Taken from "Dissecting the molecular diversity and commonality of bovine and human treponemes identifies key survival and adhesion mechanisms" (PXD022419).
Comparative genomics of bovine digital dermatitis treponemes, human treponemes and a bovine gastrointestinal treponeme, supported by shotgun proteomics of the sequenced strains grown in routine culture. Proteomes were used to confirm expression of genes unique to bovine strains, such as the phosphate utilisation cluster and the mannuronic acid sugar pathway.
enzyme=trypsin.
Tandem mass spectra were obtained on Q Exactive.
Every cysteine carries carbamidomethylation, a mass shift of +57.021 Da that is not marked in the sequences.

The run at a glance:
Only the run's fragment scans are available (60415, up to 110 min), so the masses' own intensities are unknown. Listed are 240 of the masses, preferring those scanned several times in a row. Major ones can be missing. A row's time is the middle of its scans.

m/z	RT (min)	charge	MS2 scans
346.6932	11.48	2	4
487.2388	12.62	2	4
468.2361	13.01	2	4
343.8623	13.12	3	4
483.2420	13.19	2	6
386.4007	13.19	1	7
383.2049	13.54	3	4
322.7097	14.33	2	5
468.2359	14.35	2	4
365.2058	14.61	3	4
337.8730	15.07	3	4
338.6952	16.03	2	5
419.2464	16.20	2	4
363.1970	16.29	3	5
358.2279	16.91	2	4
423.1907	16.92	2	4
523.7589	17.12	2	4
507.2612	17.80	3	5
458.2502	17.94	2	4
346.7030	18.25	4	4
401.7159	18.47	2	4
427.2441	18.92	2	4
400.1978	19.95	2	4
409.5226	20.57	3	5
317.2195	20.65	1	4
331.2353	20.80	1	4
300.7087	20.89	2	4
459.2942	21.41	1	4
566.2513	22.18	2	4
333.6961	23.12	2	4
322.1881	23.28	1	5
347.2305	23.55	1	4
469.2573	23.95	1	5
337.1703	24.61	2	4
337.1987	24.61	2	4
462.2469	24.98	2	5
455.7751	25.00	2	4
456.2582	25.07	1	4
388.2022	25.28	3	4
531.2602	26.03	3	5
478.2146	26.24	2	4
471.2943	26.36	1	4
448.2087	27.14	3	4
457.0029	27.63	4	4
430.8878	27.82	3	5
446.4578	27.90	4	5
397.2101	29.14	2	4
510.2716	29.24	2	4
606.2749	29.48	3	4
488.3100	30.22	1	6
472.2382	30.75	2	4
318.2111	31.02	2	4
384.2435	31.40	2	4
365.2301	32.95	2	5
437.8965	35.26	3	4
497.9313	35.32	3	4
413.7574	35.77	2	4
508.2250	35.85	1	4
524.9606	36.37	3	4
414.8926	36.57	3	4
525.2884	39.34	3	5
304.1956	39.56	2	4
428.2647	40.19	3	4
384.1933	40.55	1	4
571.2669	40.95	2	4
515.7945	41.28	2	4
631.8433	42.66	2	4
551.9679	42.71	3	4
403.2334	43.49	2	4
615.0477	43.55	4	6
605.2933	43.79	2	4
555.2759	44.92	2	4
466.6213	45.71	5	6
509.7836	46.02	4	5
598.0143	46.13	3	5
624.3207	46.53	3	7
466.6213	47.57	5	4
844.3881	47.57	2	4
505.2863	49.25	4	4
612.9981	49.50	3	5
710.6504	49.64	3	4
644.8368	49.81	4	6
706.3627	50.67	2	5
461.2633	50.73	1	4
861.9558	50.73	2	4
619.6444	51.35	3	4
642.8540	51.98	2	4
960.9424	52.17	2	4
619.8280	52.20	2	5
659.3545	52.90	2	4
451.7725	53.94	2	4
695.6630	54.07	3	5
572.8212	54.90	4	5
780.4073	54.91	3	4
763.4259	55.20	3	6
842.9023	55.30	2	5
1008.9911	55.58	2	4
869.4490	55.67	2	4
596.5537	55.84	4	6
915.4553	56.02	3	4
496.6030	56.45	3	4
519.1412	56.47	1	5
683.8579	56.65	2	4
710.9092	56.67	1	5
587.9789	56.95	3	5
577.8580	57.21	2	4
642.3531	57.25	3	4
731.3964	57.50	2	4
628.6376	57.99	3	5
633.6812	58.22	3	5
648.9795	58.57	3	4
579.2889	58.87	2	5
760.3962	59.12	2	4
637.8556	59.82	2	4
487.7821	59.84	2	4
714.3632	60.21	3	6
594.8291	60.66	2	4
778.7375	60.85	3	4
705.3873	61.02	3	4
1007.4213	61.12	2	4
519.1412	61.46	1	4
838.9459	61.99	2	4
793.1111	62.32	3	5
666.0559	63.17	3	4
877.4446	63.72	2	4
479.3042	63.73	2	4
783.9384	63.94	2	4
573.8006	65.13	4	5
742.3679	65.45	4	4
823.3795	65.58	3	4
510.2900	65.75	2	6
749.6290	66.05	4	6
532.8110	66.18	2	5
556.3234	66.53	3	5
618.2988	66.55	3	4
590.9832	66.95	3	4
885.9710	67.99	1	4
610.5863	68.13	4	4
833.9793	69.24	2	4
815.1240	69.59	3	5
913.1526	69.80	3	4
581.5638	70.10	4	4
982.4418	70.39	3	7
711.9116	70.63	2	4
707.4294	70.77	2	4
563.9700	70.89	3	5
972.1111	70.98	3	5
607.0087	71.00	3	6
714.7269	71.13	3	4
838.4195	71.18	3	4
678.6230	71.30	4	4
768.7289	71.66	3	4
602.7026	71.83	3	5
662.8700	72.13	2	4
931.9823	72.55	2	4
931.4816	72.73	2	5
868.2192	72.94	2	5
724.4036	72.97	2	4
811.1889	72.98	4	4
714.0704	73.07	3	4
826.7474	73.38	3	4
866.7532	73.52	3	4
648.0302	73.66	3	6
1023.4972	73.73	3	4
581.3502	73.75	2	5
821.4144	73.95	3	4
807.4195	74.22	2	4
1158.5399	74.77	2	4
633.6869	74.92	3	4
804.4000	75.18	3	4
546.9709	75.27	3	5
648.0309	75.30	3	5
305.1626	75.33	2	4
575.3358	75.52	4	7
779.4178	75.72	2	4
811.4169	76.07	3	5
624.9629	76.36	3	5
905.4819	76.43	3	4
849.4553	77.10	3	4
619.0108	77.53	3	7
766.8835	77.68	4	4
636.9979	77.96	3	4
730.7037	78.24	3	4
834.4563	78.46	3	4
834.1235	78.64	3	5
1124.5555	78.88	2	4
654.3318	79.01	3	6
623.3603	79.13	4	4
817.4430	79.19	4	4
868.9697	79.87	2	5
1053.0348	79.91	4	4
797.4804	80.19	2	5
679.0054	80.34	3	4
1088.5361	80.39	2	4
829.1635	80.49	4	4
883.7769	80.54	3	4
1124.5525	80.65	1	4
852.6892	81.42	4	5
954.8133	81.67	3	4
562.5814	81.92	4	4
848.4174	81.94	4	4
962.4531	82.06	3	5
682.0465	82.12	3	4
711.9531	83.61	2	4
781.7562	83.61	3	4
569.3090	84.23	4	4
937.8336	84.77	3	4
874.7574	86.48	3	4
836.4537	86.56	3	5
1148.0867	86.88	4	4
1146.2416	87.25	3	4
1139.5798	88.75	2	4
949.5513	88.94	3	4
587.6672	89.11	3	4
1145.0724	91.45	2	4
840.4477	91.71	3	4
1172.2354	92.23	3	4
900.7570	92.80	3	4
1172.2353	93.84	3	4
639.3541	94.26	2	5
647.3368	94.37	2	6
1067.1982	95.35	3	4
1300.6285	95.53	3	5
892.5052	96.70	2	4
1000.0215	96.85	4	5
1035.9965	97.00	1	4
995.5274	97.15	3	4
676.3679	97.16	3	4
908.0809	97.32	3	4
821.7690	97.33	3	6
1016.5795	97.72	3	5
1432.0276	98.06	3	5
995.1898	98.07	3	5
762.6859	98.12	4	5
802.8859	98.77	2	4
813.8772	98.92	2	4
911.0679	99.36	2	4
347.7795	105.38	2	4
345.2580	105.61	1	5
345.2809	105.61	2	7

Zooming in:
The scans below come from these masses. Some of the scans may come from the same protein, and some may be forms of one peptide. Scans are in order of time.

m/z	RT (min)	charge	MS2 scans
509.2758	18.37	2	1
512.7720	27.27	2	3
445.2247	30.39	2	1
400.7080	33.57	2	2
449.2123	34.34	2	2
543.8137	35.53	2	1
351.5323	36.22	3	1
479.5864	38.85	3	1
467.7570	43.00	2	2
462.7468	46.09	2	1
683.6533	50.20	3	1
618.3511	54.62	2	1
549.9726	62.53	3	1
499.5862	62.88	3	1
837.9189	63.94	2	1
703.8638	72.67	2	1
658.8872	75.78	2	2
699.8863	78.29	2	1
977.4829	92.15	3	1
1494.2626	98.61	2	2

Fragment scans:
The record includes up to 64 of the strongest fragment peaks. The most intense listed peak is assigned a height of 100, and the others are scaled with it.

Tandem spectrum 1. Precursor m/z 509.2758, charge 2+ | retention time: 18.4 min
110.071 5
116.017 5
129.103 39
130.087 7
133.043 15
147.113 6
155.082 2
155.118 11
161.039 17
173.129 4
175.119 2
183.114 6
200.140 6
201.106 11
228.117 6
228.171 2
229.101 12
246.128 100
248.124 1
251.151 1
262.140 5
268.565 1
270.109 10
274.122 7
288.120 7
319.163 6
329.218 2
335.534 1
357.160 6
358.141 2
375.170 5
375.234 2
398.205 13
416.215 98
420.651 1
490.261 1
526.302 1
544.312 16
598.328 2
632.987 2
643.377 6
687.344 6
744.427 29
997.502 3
Assignment: CITVKPGDK
Confidence: 0.99
Also possible: none in contention
What each peak is:
ion	m/z
y1-H2O	129.103
y1-NH3	130.087
a1	133.043
y1	147.113
internal PG	155.082
internal VK	228.171
a2	246.128
y2	262.140
internal PGD	270.109
b2	274.122
y3	319.163
internal TVK	329.218
b3-H2O	357.160
b3	375.170
y4-H2O	398.205
y4	416.215
y5-H2O	526.302
y5	544.312
y6	643.377
y7	744.427

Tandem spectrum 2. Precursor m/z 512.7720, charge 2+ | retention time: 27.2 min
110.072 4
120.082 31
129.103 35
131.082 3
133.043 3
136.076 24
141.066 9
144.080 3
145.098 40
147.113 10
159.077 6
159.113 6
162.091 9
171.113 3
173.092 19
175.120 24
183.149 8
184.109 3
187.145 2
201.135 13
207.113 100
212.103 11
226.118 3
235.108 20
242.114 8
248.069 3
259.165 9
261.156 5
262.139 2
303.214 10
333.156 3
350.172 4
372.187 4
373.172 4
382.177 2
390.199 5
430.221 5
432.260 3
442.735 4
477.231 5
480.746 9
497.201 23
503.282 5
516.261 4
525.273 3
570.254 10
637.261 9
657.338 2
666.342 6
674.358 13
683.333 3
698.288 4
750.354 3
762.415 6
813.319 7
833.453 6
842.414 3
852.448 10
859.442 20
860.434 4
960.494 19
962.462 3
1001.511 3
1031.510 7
Assignment: TASVYIQDK
Confidence: 0.99
Also possible: none in contention
What each peak is:
ion	m/z
y1-H2O	129.103
imm. Y	136.076
a2	145.098
y1	147.113
b2	173.092
b3-H2O	242.114
y2	262.139
internal SVY	350.172
y3-H2O	372.187
y3-NH3	373.172
y3	390.199
y4	503.282
y5	666.342
y7	852.448

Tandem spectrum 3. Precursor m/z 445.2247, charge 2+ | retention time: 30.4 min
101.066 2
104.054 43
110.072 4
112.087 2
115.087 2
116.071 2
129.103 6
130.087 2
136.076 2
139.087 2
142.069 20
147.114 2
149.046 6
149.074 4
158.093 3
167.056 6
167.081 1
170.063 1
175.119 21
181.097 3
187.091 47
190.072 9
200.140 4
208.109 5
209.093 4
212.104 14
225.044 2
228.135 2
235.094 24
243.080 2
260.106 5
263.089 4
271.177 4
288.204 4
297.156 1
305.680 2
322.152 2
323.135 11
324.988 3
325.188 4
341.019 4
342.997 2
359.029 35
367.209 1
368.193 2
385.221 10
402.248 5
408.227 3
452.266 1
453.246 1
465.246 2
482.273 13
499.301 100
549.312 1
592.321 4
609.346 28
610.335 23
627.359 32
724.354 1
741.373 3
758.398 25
Assignment: MMQPNLR
Confidence: 0.99
Also possible: none in contention
What each peak is:
ion	m/z
imm. M	104.054
imm. R-NH3	112.087
y1-NH3	158.093
y1	175.119
internal NL-CO	200.140
internal PN	212.104
internal NL	228.135
a2	235.094
internal MQ	260.106
b2	263.089
y2-NH3	271.177
y2	288.204
internal PNL	325.188
y3-NH3	385.221
y3	402.248
internal QPNL	453.246
y4-NH3	482.273
y4	499.301
y5-NH3	610.335
y5	627.359
y6-NH3	741.373
y6	758.398

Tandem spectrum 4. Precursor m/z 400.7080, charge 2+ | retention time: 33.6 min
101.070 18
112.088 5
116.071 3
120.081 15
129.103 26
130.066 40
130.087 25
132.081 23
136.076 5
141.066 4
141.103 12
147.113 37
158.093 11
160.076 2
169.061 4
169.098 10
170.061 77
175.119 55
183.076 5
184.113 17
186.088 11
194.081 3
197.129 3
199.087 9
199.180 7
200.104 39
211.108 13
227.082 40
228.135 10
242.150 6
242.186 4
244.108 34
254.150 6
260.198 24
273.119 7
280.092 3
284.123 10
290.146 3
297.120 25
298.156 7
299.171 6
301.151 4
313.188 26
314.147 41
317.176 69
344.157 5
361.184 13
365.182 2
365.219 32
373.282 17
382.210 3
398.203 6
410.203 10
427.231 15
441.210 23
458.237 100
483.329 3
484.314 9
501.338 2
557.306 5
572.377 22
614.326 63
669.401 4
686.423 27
Assignment: WGVPADR
Confidence: 0.99
Also possible: none in contention
What each peak is:
ion	m/z
imm. R-NH3	112.088
y1-NH3	158.093
y1	175.119
b2	244.108
internal GVP	254.150
y2-NH3	273.119
internal PAD	284.123
y2	290.146
y3-NH3	344.157
y3	361.184
y4-NH3	441.210
y4	458.237
y5	557.306
y6	614.326

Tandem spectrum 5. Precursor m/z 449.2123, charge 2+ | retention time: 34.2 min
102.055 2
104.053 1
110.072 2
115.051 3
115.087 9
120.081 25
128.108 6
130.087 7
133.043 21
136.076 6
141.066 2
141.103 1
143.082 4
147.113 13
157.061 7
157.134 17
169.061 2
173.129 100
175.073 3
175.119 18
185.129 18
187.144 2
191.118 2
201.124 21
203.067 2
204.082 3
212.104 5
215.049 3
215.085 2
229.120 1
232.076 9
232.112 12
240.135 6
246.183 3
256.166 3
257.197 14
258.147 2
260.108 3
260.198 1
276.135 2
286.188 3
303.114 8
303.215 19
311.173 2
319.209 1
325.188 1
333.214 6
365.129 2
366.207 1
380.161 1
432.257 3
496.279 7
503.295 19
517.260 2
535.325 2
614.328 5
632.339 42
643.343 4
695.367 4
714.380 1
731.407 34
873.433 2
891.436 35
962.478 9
Assignment: SDCGFALK
Confidence: 0.90
Also possible: none in contention
What each peak is:
ion	m/z
imm. F	120.081
y1-NH3	130.087
imm. C(cam)	133.043
y1	147.113
a2	175.073
b2	203.067
y2	260.198
y5	535.325
Likely also present: SLLAACVEAEKR [z=3] - y1 175.119, b2 201.124, y2 303.215, y3 432.257, y4 503.295, y5 632.339, y6 731.407, y7 891.436, y8 962.478

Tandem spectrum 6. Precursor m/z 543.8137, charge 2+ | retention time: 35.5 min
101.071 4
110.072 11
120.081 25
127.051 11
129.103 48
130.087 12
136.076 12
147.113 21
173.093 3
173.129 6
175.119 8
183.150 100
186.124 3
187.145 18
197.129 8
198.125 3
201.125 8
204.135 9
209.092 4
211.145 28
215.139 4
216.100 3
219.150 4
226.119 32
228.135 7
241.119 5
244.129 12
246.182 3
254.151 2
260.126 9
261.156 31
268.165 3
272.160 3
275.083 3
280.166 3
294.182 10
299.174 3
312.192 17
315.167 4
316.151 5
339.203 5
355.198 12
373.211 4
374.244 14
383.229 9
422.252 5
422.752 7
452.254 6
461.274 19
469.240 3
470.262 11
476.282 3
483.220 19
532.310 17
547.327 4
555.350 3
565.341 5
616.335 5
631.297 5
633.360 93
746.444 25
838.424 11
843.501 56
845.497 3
Assignment: GSVPITASLNK
Confidence: 0.99
Also possible: none in contention
What each peak is:
ion	m/z
b2-H2O	127.051
y1-H2O	129.103
y1-NH3	130.087
y1	147.113
internal TA	173.093
internal SL-CO	173.129
internal PI-CO	183.150
internal IT-CO	187.145
internal VP	197.129
internal SL	201.125
internal PI	211.145
internal IT	215.139
b3-H2O	226.119
internal LN	228.135
b3	244.129
internal ASL-H2O	254.151
internal TAS	260.126
y2	261.156
internal ASL	272.160
internal PIT-H2O	294.182
internal PIT	312.192
internal SLN	315.167
internal ITAS	373.211
y3	374.244
internal PITA	383.229
y8 2+	422.252
y4	461.274
internal PITAS	470.262
y5	532.310
y6-NH3	616.335
y6	633.360
y7	746.444
y8	843.501

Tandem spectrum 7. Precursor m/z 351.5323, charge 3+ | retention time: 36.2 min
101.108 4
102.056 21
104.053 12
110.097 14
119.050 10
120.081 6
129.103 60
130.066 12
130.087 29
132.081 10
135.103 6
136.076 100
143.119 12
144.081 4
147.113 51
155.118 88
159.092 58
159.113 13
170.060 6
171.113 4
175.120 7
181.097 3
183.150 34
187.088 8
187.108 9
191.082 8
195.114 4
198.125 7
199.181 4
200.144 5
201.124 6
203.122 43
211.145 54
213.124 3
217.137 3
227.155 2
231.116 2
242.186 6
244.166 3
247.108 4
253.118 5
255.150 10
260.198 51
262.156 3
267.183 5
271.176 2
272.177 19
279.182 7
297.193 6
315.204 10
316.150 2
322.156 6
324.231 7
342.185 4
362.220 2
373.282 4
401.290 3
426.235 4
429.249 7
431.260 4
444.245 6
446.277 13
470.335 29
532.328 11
Assignment: KSVEYWLK
Confidence: 0.99
Also possible: none in contention
What each peak is:
ion	m/z
a1	101.108
imm. E	102.056
y1-H2O	129.103
y1-NH3	130.087
imm. Y	136.076
y1	147.113
imm. W	159.092
b2-H2O	198.125
y2-H2O	242.186
y2	260.198
b3-H2O	297.193
b3	315.204
internal SVE	316.150
b4-H2O	426.235
y3-NH3	429.249
b4	444.245
y3	446.277

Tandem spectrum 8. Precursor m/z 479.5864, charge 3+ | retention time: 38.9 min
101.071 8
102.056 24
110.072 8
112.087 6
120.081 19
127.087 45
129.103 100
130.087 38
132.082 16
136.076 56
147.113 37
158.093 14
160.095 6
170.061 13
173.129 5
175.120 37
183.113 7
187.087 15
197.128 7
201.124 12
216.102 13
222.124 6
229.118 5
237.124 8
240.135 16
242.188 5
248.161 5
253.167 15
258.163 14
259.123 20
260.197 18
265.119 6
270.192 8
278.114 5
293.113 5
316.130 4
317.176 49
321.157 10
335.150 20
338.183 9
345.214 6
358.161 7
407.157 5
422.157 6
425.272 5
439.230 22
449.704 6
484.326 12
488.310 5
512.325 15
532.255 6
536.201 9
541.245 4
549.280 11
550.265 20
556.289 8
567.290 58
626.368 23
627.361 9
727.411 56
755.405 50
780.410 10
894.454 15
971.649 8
Assignment: VWEKNYEEVIK
Confidence: 0.98
Also possible: none in contention
What each peak is:
ion	m/z
imm. E	102.056
y1-H2O	129.103
y1-NH3	130.087
imm. Y	136.076
y1	147.113
y2-H2O	242.188
a2	258.163
y2	260.197
internal EEV	358.161
internal NYE	407.157
internal YEE	422.157
y4	488.310
internal NYEE	536.201
y9-H2O 2+	567.290
y6	780.410
y7	894.454

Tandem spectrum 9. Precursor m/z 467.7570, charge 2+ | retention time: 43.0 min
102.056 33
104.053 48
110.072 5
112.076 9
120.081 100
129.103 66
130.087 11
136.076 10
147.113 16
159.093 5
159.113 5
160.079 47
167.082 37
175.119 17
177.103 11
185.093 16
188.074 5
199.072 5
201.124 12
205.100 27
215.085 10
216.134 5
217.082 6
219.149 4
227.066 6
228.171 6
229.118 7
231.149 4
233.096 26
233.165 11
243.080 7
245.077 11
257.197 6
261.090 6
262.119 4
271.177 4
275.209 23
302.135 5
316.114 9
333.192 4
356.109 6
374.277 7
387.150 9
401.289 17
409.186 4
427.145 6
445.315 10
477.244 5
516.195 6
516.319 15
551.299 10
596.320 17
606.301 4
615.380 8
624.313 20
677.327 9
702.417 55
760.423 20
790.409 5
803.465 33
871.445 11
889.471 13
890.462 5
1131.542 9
Assignment: MTSVDILR
Confidence: 0.99
Also possible: none in contention
What each peak is:
ion	m/z
imm. M	104.053
y1	175.119
a2	205.100
b2-H2O	215.085
b2	233.096
y2-NH3	271.177
internal SVD	302.135
y3	401.289
y4	516.319
y5	615.380
y6	702.417
y7	803.465
Likely also present: SKGFGFVEMEDEAAVKK [z=4] - y1 147.113, b2 216.134, y2 275.209, y3 374.277, y4 445.315, b5 477.244, b6 624.313, y7 760.423, y8 889.471

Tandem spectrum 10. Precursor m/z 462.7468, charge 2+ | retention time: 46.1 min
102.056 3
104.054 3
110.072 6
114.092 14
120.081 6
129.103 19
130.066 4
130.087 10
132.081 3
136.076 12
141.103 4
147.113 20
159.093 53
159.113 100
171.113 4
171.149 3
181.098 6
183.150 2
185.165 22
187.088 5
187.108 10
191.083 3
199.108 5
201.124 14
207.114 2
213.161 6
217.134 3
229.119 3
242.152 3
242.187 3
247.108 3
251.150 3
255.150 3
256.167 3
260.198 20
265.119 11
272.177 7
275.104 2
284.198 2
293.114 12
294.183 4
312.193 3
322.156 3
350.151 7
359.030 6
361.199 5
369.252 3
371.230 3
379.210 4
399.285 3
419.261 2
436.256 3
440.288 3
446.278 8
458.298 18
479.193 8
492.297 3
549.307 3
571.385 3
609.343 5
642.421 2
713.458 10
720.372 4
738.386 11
Against scan 7, the neutral mass is about 128.10 Da lighter. Recurring here: scan 7's y1, y2 and y3. Shifted by that mass: scan 7's b3 to 187.108 (b2 here).
Assignment: SVEYWLK
Confidence: 0.98
Also possible: none in contention
What each peak is:
ion	m/z
imm. E	102.056
y1-H2O	129.103
y1-NH3	130.087
imm. Y	136.076
y1	147.113
imm. W	159.093
a2	159.113
b2	187.108
internal VE-CO	201.124
internal VE	229.119
y2-H2O	242.187
y2	260.198
internal EY-CO	265.119
internal EY-H2O	275.104
internal EY	293.114
internal YW-CO	322.156
internal YW	350.151
y3	446.278
internal EYW	479.193
y4	609.343
y5-H2O	720.372
y5	738.386

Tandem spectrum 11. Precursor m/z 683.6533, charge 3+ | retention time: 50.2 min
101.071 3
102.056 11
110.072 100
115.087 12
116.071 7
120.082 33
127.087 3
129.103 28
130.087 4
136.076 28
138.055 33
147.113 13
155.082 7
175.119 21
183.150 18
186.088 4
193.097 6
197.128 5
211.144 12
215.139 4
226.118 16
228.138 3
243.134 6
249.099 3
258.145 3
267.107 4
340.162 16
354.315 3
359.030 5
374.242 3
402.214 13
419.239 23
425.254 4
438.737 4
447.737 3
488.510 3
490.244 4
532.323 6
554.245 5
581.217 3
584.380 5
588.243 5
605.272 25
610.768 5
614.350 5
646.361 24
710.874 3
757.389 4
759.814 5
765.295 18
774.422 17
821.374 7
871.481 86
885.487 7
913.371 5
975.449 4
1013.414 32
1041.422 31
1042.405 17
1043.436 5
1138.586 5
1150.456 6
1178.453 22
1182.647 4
Assignment: RGFEDCFEHPQNIPFR
Confidence: 0.99
Also possible: none in contention
What each peak is:
ion	m/z
imm. Q	101.071
imm. E	102.056
imm. H	110.072
imm. F	120.082
y1	175.119
internal IP-CO	183.150
internal IP	211.144
internal PQ	226.118
internal EH-H2O	249.099
internal EH	267.107
internal PQN	340.162
y3-NH3	402.214
y3	419.239
b4	490.244
y4	532.323
b9-NH3 2+	581.217
b5-NH3	588.243
b5	605.272
y5	646.361
y6-NH3	757.389
b6	765.295
y6	774.422
y7	871.481
a8	1013.414
b8	1041.422
b9	1178.453

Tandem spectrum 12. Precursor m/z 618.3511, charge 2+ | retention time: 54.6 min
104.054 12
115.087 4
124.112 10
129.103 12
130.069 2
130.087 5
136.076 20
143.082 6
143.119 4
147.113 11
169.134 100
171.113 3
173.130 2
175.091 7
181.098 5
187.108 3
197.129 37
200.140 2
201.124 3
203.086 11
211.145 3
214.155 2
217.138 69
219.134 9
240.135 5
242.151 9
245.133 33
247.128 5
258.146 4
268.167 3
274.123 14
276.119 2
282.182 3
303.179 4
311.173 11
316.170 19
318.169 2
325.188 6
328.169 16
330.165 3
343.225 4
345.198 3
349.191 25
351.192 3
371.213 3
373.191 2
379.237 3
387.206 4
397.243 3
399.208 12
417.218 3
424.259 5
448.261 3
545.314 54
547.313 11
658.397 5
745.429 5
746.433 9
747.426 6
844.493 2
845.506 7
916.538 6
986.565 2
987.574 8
Assignment: none found

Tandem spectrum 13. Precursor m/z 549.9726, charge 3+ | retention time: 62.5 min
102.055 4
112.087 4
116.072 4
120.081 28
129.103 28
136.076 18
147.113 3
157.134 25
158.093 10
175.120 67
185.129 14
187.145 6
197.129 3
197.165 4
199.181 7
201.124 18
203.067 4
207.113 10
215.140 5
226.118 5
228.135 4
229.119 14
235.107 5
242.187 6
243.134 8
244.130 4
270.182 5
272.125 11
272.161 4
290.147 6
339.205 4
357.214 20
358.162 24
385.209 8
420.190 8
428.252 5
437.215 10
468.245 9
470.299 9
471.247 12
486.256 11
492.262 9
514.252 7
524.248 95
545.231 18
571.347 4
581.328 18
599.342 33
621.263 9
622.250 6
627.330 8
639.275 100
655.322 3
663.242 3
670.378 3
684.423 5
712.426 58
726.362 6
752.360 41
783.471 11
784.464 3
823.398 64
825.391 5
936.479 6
Assignment: IKDIEIIALDSFDR
Confidence: 0.99
Also possible: none in contention
What each peak is:
ion	m/z
imm. E	102.055
imm. R-NH3	112.087
imm. F	120.081
internal IA-CO	157.134
y1-NH3	158.093
y1	175.120
internal IA	185.129
internal DI-CO	201.124
internal DS	203.067
internal SF-CO	207.113
internal IE-CO	215.140
internal DI	229.119
internal SF	235.107
b2	242.187
internal IE	243.134
internal KD	244.130
y2	290.147
b3-H2O	339.205
b3	357.214
internal DIE	358.162
y3-NH3	420.190
y3	437.215
b4	470.299
internal DIEI	471.247
internal KDIE	486.256
y4	524.248
a5	571.347
b5-H2O	581.328
b5	599.342
y5-H2O	621.263
y5-NH3	622.250
y5	639.275
b6	712.426
y6	752.360
y7	823.398
y8	936.479

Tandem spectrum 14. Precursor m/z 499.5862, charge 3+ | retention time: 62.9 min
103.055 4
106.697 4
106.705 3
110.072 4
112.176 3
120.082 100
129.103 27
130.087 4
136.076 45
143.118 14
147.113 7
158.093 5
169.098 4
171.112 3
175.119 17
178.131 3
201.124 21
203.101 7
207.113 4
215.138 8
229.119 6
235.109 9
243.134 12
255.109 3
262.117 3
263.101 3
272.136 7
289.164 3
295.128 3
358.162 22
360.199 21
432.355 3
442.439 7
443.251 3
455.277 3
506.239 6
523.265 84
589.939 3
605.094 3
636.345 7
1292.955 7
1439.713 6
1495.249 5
Assignment: LEDIENFIYANR
Confidence: 0.99
Also possible: none in contention
What each peak is:
ion	m/z
imm. F	120.082
imm. Y	136.076
y1-NH3	158.093
y1	175.119
internal DI-CO	201.124
internal YA-CO	207.113
a2	215.138
internal DI	229.119
internal YA	235.109
b2	243.134
internal NF	262.117
y2-NH3	272.136
y2	289.164
b3	358.162
y3	360.199
y4-NH3	506.239
y4	523.265
y5	636.345

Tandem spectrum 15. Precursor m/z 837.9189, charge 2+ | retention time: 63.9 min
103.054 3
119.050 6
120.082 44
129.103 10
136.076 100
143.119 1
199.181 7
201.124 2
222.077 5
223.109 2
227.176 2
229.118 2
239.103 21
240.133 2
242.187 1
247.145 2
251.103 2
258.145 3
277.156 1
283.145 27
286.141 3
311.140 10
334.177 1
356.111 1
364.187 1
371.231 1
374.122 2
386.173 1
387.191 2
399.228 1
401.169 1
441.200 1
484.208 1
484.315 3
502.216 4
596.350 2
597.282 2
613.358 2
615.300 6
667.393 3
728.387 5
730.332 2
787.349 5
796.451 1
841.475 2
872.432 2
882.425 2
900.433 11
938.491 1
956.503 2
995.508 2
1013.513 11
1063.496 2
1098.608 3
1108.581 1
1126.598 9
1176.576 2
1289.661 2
Assignment: IIKEEDIDGIYFYG
Confidence: 0.99
Also possible: none in contention
What each peak is:
ion	m/z
imm. F	120.082
imm. Y	136.076
a2	199.181
internal DI-CO	201.124
b2	227.176
internal DI	229.118
y2	239.103
internal IK	242.187
internal KE	258.145
internal IY	277.156
internal YF-CO	283.145
internal IDG	286.141
internal YF	311.140
internal GIY	334.177
internal EED-H2O	356.111
internal IKE	371.231
internal EED	374.122
y3	386.173
internal KEE	387.191
internal IDGI	399.228
internal DIDG	401.169
b4	484.315
internal KEED	502.216
b5	613.358
b6	728.387
b7	841.475
b8-H2O	938.491
b8	956.503
b9-H2O	995.508
b9	1013.513
a10	1098.608
b10-H2O	1108.581
b10	1126.598
b11	1289.661

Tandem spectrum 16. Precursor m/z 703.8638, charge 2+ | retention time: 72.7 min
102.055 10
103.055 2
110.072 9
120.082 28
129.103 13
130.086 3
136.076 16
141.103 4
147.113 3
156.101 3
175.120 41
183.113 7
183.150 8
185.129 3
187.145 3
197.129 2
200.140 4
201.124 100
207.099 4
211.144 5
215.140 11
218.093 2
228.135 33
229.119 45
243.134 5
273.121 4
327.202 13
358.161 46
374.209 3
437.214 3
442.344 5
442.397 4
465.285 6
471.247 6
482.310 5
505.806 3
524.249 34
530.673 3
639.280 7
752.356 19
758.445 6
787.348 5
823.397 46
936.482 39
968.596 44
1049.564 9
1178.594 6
Against scan 13, this peptide measures about 241.18 Da lighter. Recurring here: that scan's y1, y3, y4, y5, y6, y7 and y8. Shifted by that mass: that scan's b4 to 229.119 (b2 here), b5 to 358.161 (b3 here), b6 to 471.247 (b4 here).
Assignment: DIEIIALDSFDR
Confidence: 0.99
Also possible: none in contention
What each peak is:
ion	m/z
imm. E	102.055
imm. F	120.082
y1	175.120
internal IA	185.129
a2	201.124
internal IE-CO	215.140
b2	229.119
internal IE	243.134
y2-NH3	273.121
b3	358.161
y3	437.214
b4	471.247
y4	524.249
y5	639.280
y6	752.356
y7	823.397
y8	936.482
y9	1049.564
y10	1178.594

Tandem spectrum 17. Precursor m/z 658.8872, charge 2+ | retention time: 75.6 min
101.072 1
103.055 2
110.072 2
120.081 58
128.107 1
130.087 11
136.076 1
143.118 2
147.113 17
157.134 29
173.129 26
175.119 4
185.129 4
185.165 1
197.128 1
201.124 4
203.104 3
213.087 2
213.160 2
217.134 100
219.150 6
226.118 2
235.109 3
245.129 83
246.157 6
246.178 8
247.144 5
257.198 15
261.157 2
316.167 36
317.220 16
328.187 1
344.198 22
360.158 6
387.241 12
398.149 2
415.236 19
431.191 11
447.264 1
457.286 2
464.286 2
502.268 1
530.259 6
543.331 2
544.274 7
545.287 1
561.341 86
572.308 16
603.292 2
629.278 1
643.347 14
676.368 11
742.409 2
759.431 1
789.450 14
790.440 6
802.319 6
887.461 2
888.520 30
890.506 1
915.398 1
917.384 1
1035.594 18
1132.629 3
Assignment: AIPFVLDPFAVK
Confidence: 0.99
Also possible: none in contention
What each peak is:
ion	m/z
imm. F	120.081
y1-NH3	130.087
y1	147.113
a2	157.134
b2	185.129
internal VL-CO	185.165
internal DP	213.087
internal VL	213.160
internal PF-CO	217.134
internal FV-CO	219.150
internal PF	245.129
y2	246.178
internal FV	247.144
internal PFA	316.167
y3	317.220
internal VLD	328.187
internal PFV	344.198
internal DPF	360.158
internal PFAV	415.236
internal DPFA	431.191
y4-NH3	447.264
internal IPFV	457.286
y4	464.286
y5	561.341
internal PFVLD	572.308
y6	676.368
y7	789.450
y8	888.520
y9	1035.594
y10	1132.629

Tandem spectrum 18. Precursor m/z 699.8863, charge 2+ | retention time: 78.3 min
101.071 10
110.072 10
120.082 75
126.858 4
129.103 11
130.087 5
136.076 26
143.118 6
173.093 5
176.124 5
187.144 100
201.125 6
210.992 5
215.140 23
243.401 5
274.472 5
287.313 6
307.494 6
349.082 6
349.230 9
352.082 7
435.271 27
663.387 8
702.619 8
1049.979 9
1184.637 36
Assignment: TLSSSFLIDFLR
Confidence: 0.40
Also possible: other, probability 0.60
What each peak is:
ion	m/z
imm. F	120.082
a2	187.144
internal LS	201.125
b2	215.140
y3	435.271
y5	663.387
y10	1184.637

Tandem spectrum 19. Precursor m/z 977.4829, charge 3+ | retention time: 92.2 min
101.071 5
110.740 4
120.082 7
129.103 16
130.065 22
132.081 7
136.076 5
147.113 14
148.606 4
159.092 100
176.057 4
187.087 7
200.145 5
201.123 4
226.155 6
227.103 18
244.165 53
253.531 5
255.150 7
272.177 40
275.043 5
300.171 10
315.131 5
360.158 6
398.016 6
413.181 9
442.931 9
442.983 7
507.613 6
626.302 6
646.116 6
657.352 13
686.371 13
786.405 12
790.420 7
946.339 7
Assignment: WILETFPEWGTWLNEEIEGEQVPK
Confidence: 0.90
Also possible: none in contention
What each peak is:
ion	m/z
imm. Q	101.071
imm. F	120.082
y1-H2O	129.103
y1	147.113
imm. W	159.092
y2-H2O	226.155
internal PE	227.103
y2	244.165
a2	272.177
b2	300.171
internal GEQ	315.131
internal PEW	413.181
y6	657.352
y7	786.405
b6	790.420

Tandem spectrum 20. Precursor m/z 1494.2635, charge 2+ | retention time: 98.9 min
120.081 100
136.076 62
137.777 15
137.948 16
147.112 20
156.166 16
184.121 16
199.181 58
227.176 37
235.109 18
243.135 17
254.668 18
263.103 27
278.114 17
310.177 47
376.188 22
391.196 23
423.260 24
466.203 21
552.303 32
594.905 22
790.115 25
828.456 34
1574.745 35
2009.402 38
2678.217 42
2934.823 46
Assignment: none found

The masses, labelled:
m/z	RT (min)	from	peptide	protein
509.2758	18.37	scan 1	CITVKPGDK	ulaG
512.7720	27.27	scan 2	TASVYIQDK	PEGA domain-containing protein (A0A0B7GY98)
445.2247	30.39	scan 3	MMQPNLR	ulaG
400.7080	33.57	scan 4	WGVPADR	ulaG
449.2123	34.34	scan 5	SDCGFALK	Putative Se/S carrier protein-like domain-containing protein (A0A0B7GRT9)
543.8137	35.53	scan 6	GSVPITASLNK	PEGA domain-containing protein (A0A0B7GY98)
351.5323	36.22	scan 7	KSVEYWLK	ulaG
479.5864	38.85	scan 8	VWEKNYEEVIK	Putative Se/S carrier protein-like domain-containing protein (A0A0B7GRT9)
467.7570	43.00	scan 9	MTSVDILR	ulaG
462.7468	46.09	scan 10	SVEYWLK	ulaG
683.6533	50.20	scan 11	RGFEDCFEHPQNIPFR	ulaG
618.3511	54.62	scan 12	unlabelled	-
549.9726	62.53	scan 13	IKDIEIIALDSFDR	ulaG
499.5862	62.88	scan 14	LEDIENFIYANR	DeoR/GlpR transcriptional regulator (A0AAE6ISN9)
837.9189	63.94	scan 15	IIKEEDIDGIYFYG	Putative Se/S carrier protein-like domain-containing protein (A0A0B7GRT9)
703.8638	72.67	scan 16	DIEIIALDSFDR	ulaG
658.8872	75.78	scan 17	AIPFVLDPFAVK	ulaG
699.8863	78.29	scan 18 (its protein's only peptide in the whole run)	TLSSSFLIDFLR (only a guess)	GNAT family N-acetyltransferase (A0AAE6M8A4), if the peptide is right (rests on one peptide)
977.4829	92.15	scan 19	WILETFPEWGTWLNEEIEGEQVPK	ulaG
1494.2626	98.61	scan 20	unlabelled	-

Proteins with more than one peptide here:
- Scans 1, 3, 4, 7, 9, 10, 11, 13, 16, 17 and 19: 11 peptides of L-ascorbate 6-phosphate lactonase (ulaG, A0A0B7GSZ2, Treponema phagedenis). These scans cover residues 12-35, 90-108, 155-178, 181-194, 273-280 and 349-364 of its 367 residues.
- Scans 2 and 6: 2 peptides of PEGA domain-containing protein (TPHV1_20153, A0A0B7GY98, Treponema phagedenis). These scans cover residues 262-270 and 381-391 of its 529 residues.
- Scans 5, 8 and 15: 3 peptides of Putative Se/S carrier protein-like domain-containing protein (TPHV1_150045, A0A0B7GRT9, Treponema phagedenis). These scans cover residues 38-70 of its 70 residues.